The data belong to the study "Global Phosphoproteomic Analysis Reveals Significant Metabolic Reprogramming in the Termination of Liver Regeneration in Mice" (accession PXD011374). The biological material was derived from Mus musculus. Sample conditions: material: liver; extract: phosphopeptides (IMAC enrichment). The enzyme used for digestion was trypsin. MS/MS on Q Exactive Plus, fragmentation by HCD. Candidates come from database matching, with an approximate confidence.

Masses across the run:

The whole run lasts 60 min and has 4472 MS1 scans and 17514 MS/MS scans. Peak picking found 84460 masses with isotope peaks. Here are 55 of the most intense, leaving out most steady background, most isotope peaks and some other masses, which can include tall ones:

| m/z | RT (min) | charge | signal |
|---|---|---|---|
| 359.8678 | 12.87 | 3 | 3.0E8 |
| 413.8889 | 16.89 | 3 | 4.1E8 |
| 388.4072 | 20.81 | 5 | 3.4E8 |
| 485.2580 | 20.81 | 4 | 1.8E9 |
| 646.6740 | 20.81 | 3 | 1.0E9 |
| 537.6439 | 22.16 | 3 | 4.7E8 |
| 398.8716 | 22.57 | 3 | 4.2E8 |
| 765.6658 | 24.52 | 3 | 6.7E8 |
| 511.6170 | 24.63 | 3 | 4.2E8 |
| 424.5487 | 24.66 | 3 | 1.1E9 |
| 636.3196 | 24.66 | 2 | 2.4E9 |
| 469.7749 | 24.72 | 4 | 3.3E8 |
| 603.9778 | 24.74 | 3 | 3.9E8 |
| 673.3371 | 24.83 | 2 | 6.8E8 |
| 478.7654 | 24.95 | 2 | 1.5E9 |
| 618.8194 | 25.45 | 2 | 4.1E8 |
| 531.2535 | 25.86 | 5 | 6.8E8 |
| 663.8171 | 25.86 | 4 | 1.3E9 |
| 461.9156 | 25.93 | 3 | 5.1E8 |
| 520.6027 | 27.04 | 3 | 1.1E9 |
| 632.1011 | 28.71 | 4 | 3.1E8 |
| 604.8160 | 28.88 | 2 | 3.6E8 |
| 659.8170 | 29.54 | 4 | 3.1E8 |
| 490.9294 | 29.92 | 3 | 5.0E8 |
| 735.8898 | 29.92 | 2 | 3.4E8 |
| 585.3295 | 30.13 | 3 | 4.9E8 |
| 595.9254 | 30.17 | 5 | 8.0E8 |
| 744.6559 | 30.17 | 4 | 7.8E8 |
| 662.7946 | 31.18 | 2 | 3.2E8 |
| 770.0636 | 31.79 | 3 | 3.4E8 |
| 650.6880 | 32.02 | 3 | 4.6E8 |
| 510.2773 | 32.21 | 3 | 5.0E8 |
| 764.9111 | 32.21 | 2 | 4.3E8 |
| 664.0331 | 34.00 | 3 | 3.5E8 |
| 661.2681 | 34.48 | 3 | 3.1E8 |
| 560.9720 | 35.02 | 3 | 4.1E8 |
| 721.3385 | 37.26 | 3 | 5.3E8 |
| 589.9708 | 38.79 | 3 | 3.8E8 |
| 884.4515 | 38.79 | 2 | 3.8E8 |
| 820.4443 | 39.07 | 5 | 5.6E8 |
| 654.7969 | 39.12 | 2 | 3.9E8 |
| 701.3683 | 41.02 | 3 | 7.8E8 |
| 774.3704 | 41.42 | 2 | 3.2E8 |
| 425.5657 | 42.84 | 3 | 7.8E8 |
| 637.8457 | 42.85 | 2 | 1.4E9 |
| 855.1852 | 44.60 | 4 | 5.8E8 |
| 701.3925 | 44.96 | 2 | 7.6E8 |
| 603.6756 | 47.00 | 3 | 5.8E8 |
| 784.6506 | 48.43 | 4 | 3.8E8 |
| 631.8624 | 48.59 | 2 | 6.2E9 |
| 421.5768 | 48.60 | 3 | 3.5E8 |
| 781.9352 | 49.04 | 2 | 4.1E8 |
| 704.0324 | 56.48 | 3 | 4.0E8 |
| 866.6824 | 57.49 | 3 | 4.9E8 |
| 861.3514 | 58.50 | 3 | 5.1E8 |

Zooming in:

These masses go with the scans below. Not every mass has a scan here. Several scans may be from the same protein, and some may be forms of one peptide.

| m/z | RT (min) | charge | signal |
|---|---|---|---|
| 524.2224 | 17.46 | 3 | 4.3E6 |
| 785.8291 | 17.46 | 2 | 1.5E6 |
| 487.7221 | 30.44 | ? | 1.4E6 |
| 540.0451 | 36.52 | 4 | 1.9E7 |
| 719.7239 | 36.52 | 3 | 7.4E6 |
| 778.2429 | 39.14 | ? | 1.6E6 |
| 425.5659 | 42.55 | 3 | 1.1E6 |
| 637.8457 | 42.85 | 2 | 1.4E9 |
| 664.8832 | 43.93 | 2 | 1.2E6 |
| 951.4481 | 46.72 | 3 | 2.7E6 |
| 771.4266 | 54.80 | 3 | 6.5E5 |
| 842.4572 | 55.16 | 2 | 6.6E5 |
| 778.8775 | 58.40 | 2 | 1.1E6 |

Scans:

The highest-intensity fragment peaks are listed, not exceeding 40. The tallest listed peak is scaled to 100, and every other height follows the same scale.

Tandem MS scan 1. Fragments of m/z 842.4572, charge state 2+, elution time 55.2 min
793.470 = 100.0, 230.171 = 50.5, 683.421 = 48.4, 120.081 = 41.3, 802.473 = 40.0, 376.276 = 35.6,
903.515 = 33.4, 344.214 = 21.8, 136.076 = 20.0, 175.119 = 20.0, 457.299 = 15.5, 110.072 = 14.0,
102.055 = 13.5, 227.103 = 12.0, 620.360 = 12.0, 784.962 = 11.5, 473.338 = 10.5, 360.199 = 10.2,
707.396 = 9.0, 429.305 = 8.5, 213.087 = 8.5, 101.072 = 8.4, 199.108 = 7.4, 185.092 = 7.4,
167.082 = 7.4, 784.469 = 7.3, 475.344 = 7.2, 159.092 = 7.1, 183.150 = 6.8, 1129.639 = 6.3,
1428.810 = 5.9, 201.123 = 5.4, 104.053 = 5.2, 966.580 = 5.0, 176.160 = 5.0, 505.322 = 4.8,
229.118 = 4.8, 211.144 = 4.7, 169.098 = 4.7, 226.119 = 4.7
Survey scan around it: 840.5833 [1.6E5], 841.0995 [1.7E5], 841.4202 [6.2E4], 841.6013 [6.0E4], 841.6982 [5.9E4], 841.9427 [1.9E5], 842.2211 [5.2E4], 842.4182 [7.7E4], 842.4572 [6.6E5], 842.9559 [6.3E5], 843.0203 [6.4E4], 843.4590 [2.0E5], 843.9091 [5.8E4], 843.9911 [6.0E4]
Fragment ions: immonium Q 101.072 | immonium Y 136.076 | y1 175.119 | int. PL-CO 183.150 | int. TP 199.108 | int. PL 211.144 | cleaved tag 230.171 | b1 344.214 | y3 360.199 | a2 429.305 | b2 457.299 | b3 620.360 | y6 683.421 | y7 784.469 | precursor-H3PO4++ 793.470 | b5-H3PO4 802.473 | b6-H3PO4 903.515 | y9-H3PO4 966.580 | y10-H3PO4 1129.639
ID: [+229.1629]-NIYS[+79.9663]LTPLLGQR
Reliability: low, 50%
Other contenders: [+229.1629]-NIYSLT[+79.9663]PLLGQR (low, 45%)

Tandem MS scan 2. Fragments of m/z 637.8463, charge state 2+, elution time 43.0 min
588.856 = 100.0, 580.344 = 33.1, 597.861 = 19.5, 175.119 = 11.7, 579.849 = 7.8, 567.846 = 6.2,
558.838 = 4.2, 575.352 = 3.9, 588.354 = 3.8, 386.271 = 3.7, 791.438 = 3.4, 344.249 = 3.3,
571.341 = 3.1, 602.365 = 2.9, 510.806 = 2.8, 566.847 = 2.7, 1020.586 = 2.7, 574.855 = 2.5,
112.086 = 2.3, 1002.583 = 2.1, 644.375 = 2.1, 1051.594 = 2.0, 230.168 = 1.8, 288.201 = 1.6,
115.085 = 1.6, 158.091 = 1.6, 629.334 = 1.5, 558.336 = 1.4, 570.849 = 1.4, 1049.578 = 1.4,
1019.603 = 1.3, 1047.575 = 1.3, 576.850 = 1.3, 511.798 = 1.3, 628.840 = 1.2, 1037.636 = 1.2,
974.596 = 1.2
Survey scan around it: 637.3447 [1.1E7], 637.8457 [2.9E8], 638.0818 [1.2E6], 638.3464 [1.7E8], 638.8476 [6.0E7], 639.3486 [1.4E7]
Fragment ions: immonium R-NH3 112.086 | y1-NH3 158.091 | y1 175.119 | cleaved tag 230.168 | y2 288.201 | b1 386.271 | y5 575.352 | precursor-H3PO4++ 588.856 | b3-H3PO4 602.365 | precursor-H2O++ 628.840 | precursor-NH3++ 629.334 | y6-H3PO4 644.375 | y7-H3PO4 791.438 | b7-H3PO4 1002.583
ID: [+229.1629]-RFS[+79.9663]VSTLR
Reliability: moderate, 65%
Other contenders: [+229.1629]-RFS[+79.9663]LSSLR (very low, 30%)

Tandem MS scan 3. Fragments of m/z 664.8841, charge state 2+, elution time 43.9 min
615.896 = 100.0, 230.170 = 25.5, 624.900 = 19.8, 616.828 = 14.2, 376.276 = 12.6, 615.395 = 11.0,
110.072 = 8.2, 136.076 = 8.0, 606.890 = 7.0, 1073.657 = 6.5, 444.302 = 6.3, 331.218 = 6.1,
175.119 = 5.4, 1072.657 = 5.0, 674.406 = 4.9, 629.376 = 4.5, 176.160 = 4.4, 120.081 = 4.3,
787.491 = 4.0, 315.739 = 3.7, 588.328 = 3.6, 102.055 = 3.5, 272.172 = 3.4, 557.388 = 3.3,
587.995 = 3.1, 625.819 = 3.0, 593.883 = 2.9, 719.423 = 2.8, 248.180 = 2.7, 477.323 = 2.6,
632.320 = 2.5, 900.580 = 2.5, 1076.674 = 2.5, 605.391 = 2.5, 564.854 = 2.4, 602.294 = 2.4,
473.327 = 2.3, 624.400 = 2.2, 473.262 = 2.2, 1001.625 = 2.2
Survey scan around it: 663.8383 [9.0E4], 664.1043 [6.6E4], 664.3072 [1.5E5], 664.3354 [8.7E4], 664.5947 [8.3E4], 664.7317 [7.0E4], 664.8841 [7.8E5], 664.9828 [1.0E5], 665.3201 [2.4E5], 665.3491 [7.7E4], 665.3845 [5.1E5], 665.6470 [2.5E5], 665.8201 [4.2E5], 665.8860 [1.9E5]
Fragment ions: cleaved tag 230.170 | b1 331.218 | y1 376.276 | b2 444.302 | y2 477.323 | b3 557.388 | precursor-H3PO4++ 615.896 | y4-H3PO4 674.406 | y5-H3PO4 787.491 | y6-H3PO4 900.580
ID: [+229.1629]-TLIS[+79.9663]QTK[+229.1629]
Reliability: very high, 99%

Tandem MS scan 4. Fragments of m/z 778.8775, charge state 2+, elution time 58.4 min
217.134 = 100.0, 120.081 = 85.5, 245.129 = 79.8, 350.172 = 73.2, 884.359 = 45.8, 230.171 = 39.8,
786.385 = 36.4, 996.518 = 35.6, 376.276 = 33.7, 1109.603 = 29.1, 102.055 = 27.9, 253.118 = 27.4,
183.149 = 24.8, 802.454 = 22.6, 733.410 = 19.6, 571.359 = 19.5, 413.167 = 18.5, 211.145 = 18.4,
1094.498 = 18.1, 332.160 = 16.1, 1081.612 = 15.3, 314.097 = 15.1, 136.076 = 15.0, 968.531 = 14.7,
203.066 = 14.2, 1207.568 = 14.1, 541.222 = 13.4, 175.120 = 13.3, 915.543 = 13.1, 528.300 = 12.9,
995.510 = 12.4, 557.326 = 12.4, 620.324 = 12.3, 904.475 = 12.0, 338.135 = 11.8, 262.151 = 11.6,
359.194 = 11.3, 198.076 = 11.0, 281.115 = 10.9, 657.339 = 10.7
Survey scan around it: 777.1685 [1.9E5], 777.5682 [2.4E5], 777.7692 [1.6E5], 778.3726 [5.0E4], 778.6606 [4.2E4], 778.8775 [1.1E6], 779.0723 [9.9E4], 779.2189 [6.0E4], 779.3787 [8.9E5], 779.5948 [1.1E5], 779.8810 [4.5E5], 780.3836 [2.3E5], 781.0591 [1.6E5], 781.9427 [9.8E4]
Fragment ions: immonium E 102.055 | immonium F 120.081 | cleaved tag 230.171 | y2 253.118 | y3-H2O 332.160 | y3 350.172 | b3-H3PO4 528.300 | b4-H3PO4 657.339 | b5-H3PO4 786.385 | b5 884.359 | b7-H3PO4 996.518 | b7 1094.498 | b8-H3PO4 1109.603
ID: [+229.1629]-TQS[+79.9663]EEPLLPFS
Reliability: high, 85%
Other contenders: [+229.1629]-T[+79.9663]QSEEPLLPFS (very low, 15%)

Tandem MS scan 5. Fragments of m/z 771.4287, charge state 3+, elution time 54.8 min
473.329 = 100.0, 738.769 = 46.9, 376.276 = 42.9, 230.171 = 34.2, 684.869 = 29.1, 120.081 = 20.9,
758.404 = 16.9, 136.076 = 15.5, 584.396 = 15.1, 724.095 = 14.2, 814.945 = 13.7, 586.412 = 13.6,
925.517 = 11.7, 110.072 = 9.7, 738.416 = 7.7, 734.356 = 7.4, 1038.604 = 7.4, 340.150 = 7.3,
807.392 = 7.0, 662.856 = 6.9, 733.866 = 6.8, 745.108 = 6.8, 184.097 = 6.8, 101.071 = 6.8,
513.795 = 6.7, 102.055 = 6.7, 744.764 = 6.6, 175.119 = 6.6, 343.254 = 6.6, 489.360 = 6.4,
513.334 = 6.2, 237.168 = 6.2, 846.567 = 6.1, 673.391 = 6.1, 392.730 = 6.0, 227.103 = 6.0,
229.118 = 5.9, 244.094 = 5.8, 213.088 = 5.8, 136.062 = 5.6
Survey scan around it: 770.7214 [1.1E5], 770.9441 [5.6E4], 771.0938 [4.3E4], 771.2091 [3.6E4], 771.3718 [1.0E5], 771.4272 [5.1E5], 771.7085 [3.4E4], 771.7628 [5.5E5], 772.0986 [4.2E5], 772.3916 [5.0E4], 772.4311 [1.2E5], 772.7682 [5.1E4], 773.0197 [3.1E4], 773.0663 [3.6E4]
Fragment ions: immonium Q 101.071 | immonium E 102.055 | immonium F 120.081 | int. DI 229.118 | cleaved tag 230.171 | y2++ 237.168 | int. QD 244.094 | b1 343.254 | y1 376.276 | b5-H3PO4++ 392.730 | y2 473.329 | b7-H3PO4++ 513.795 | y3 586.412 | b10-H3PO4++ 684.869 | b10++ 733.866 | precursor-H3PO4+++ 738.769 | b11-H3PO4++ 758.404 | b11++ 807.392 | b12-H3PO4++ 814.945 | y5 846.567
ID: [+229.1629]-ITS[+79.9663]RDIEVQDFLIPK[+229.1629]
Reliability: moderate, 65%
Other contenders: [+229.1629]-IT[+79.9663]SRDIEVQDFLIPK[+229.1629] (very low, 30%)

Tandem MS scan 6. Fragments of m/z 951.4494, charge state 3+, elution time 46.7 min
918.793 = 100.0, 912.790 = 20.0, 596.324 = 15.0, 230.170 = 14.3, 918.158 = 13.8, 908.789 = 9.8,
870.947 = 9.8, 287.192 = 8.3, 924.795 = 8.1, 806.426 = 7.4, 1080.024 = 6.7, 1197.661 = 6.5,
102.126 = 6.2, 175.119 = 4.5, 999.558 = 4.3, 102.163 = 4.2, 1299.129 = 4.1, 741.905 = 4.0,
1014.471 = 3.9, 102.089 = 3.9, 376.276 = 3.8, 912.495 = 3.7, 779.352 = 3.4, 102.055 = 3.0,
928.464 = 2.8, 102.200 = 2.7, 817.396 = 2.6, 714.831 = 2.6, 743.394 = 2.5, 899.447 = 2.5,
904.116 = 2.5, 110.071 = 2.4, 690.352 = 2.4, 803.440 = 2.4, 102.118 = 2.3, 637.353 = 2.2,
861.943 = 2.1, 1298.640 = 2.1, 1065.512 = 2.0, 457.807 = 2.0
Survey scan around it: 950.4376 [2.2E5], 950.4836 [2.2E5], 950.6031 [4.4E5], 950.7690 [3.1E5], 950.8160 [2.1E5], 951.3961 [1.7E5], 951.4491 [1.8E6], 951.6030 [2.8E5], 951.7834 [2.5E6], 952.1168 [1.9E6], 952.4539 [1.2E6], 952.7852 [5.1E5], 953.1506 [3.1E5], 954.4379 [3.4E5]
Fragment ions: immonium E 102.055 | y1 175.119 | cleaved tag 230.170 | b1 287.192 | b4 596.324 | y8 690.352 | b11-H3PO4++ 714.831 | y15++ 741.905 | b5 743.394 | b12-H3PO4++ 779.352 | y9 803.440 | y16++ 806.426 | y17-H2O++ 861.943 | y17++ 870.947 | b7-H3PO4 899.447 | precursor-H3PO4+++ 918.793 | y18++ 928.464 | y11 999.558 | b8-H3PO4 1014.471 | y21-H3PO4++ 1080.024 | y13 1197.661
ID: [+229.1629]-GPPDFSS[+79.9663]DEEREPTPVLGSGASVGR
Reliability: low, 50%
Other contenders: [+229.1629]-GPPDFS[+79.9663]SDEEREPTPVLGSGASVGR (low, 50%)

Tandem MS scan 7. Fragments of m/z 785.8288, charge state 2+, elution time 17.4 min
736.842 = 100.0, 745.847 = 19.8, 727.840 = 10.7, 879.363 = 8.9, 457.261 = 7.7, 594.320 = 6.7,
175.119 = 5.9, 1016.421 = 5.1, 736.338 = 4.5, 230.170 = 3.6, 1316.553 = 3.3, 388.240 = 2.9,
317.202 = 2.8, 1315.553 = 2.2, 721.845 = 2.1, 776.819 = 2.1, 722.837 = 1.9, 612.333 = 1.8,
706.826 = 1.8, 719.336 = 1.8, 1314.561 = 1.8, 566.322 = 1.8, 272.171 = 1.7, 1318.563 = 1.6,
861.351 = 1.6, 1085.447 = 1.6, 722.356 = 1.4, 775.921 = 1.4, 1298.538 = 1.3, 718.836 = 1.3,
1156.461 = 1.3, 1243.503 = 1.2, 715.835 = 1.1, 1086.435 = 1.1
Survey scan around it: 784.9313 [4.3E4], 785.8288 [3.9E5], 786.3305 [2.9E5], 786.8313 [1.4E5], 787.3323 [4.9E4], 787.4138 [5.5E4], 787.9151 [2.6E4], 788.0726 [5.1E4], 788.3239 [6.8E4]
Fragment ions: y1 175.119 | cleaved tag 230.170 | b1 317.202 | b2 388.240 | b3-H3PO4 457.261 | b4-H3PO4 594.320 | precursor-H3PO4++ 736.842 | precursor-H2O++ 776.819 | y8-H2O 861.351 | y8 879.363 | y9 1016.421 | y10-H3PO4 1085.447
ID: [+229.1629]-SAS[+79.9663]HPGSC[+57.0215]SSER
Reliability: high, 90%

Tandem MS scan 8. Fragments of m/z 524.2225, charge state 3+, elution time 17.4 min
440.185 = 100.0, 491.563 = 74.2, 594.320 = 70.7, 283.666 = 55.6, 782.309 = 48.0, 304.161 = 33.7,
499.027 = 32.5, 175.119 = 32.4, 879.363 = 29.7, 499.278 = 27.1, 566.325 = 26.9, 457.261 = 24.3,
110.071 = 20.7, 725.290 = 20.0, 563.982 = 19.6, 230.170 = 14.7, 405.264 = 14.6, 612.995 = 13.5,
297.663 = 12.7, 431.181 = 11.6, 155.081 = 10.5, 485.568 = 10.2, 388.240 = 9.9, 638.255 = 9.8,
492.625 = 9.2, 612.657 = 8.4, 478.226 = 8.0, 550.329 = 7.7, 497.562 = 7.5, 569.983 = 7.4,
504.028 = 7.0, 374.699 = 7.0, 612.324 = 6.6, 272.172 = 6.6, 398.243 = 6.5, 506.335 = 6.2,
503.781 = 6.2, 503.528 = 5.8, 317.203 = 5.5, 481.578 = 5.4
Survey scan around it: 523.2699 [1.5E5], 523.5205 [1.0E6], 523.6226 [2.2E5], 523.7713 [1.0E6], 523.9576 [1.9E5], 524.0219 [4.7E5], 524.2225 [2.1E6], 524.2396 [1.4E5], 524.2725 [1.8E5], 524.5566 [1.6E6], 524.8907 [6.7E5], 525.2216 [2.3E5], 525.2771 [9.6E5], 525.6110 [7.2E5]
The same neutral mass as scan 7, at another charge and at about the same time. Shared peaks include that scan's b1, b2, y1 and y8.
Fragment ions: immonium H 110.071 | int. PG 155.081 | y1 175.119 | cleaved tag 230.170 | b4-H3PO4++ 297.663 | y2 304.161 | b1 317.203 | b6-H3PO4++ 374.699 | b2 388.240 | y8-H2O++ 431.181 | y8++ 440.185 | b3-H3PO4 457.261 | y4 478.226 | precursor-H3PO4+++ 491.563 | b4-H3PO4 594.320 | y5 638.255 | y6 725.290 | y7 782.309 | y8 879.363
ID: [+229.1629]-SAS[+79.9663]HPGSC[+57.0215]SSER
Reliability: very high, 99%

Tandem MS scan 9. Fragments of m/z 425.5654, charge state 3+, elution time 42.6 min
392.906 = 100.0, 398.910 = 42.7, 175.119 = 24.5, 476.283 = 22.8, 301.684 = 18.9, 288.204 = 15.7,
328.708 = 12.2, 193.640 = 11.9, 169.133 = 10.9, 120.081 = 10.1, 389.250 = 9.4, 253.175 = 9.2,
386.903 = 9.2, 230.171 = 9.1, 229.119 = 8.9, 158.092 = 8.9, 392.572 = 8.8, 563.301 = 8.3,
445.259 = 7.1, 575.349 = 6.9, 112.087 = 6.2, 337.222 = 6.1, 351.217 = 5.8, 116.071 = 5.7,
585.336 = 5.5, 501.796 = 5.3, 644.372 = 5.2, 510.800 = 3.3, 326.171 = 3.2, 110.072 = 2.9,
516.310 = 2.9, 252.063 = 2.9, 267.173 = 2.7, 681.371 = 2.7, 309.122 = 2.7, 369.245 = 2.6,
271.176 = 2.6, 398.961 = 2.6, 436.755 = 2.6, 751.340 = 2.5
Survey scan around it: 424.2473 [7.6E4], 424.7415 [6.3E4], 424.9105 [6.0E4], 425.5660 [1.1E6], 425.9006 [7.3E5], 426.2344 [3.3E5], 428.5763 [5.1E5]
Fragment ions: immonium R-NH3 112.087 | immonium F 120.081 | y1-NH3 158.092 | y1 175.119 | b1++ 193.640 | cleaved tag 230.171 | b2++ 267.173 | y2-NH3 271.176 | y2 288.204 | b3-H3PO4++ 301.684 | b4-H3PO4++ 351.217 | y3 389.250 | precursor-H3PO4+++ 392.906 | b6-H3PO4++ 445.259 | y4 476.283 | b7-H3PO4++ 501.796 | b2-NH3 516.310 | y5 575.349 | y6-H3PO4 644.372
ID: [+229.1629]-RFS[+79.9663]VSTLR
Reliability: very high, 99%

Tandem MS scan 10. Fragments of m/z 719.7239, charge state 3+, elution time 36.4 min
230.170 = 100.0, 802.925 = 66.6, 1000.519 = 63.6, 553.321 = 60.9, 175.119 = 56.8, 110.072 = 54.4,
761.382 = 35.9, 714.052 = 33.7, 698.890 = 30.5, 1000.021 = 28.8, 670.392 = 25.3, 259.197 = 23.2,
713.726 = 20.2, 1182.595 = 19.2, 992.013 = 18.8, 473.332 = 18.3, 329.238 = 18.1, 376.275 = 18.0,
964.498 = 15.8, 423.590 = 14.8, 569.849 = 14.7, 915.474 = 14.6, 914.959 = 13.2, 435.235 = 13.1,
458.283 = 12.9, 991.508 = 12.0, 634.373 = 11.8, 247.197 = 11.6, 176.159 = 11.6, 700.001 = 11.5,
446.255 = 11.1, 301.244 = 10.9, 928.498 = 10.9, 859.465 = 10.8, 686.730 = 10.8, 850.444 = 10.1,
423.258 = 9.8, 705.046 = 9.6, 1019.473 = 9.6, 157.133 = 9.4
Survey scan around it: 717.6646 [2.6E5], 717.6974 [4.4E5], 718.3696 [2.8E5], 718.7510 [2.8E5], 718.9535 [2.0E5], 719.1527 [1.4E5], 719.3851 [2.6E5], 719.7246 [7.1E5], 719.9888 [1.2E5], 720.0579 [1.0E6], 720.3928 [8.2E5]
Fragment ions: immonium H 110.072 | y1 175.119 | cleaved tag 230.170 | a1 301.244 | b1 329.238 | b2 458.283 | y4 553.321 | y7++ 569.849 | y8++ 634.373 | y9++ 698.890 | precursor-H2O+++ 713.726 | precursor-NH3+++ 714.052 | b5 761.382 | b10++ 802.925 | y12++ 850.444 | b11++ 859.465 | y13++ 914.959 | b13++ 992.013 | b7 1019.473
ID: [+229.1629]-VETSDEEIK[+229.1629]DLHQR
Reliability: very high, 99%

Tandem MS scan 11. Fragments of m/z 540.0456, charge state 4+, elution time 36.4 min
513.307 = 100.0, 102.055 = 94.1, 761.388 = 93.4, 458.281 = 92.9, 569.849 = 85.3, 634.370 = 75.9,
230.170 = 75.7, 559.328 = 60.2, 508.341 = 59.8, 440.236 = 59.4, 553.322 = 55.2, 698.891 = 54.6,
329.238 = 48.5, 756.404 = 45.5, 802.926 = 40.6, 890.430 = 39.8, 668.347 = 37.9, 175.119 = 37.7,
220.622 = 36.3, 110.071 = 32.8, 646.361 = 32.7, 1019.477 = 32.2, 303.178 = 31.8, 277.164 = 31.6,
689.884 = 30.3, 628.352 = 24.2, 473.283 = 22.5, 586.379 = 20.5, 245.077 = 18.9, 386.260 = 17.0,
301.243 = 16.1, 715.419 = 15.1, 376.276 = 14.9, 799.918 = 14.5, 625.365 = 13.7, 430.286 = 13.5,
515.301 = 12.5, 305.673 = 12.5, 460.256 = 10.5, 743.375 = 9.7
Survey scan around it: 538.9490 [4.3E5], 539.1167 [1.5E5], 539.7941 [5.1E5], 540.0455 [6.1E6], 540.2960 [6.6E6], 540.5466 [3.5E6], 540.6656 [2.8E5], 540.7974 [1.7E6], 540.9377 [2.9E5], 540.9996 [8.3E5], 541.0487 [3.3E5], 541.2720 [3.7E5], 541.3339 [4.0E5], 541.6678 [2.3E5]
Same neutral mass as scan 10, in a different charge state and at about the same time. Shared peaks include that scan's b5, b7, b10++, y1, y4, y7++, y8++ and y9++.
Fragment ions: immonium E 102.055 | immonium H 110.071 | y1 175.119 | y3++ 220.622 | cleaved tag 230.170 | int. DE 245.077 | y4++ 277.164 | a1 301.243 | y2 303.178 | b1 329.238 | a2 430.286 | y3 440.236 | b2 458.281 | y6++ 513.307 | y4 553.322 | b3 559.328 | y7++ 569.849 | int. IK[+229.1629]D 586.379 | y8-H2O++ 625.365 | b4-H2O 628.352 | y8++ 634.370 | b4 646.361 | y5 668.347 | y9-H2O++ 689.884 | y9++ 698.891 | int. EIK[+229.1629]D 715.419 | b5-H2O 743.375 | y10++ 756.404 | b5 761.388 | y11++ 799.918 | b10++ 802.926 | b6 890.430 | b7 1019.477
ID: [+229.1629]-VETSDEEIK[+229.1629]DLHQR
Reliability: very high, 99%

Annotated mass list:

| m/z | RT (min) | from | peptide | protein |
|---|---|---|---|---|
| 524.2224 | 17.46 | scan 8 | [+229.1629]-SAS[+79.9663]HPGSC[+57.0215]SSER | Plekha3 |
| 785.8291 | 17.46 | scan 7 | [+229.1629]-SAS[+79.9663]HPGSC[+57.0215]SSER | Plekha3 |
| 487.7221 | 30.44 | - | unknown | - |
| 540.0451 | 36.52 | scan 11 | [+229.1629]-VETSDEEIK[+229.1629]DLHQR | Ephx1 |
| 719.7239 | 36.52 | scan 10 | [+229.1629]-VETSDEEIK[+229.1629]DLHQR | Ephx1 |
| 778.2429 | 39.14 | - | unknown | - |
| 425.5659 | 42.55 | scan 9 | [+229.1629]-RFS[+79.9663]VSTLR | Cyp2d10 (or a close relative) |
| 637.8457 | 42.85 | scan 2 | [+229.1629]-RFS[+79.9663]VSTLR (uncertain) | Cyp2d10 (or a close relative), if the peptide is right |
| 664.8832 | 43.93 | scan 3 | [+229.1629]-TLIS[+79.9663]QTK[+229.1629] | Map3k4 |
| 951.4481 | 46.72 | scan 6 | [+229.1629]-GPPDFSS[+79.9663]DEEREPTPVLGSGASVGR (site uncertain) | Tmpo |
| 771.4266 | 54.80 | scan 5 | [+229.1629]-ITS[+79.9663]RDIEVQDFLIPK[+229.1629] (site uncertain) | Cyp2d10 |
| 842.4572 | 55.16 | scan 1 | [+229.1629]-NIYS[+79.9663]LTPLLGQR (site uncertain) | Ephx1 |
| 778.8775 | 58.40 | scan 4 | [+229.1629]-TQS[+79.9663]EEPLLPFS (site uncertain) | Plekha3 |

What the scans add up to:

- Scans 1, 10 and 11: 2 peptides of Epoxide hydrolase 1 (Ephx1, Q9D379). These scans cover residues 53-66 and 256-267 of its 455 residues.
- Scans 4, 7 and 8: 2 peptides of Pleckstrin homology domain-containing family A member 3 (Plekha3, Q9ERS4). These scans cover residues 209-220 and 287-297 of its 297 residues.
- Scans 5 and 9: 2 peptides of Cytochrome P450 2D10 (Cyp2d10, P24456). These scans cover residues 136-143 and 380-394 of its 504 residues. 1 of the peptides could also come from a close relative. Scan 2 may belong here too.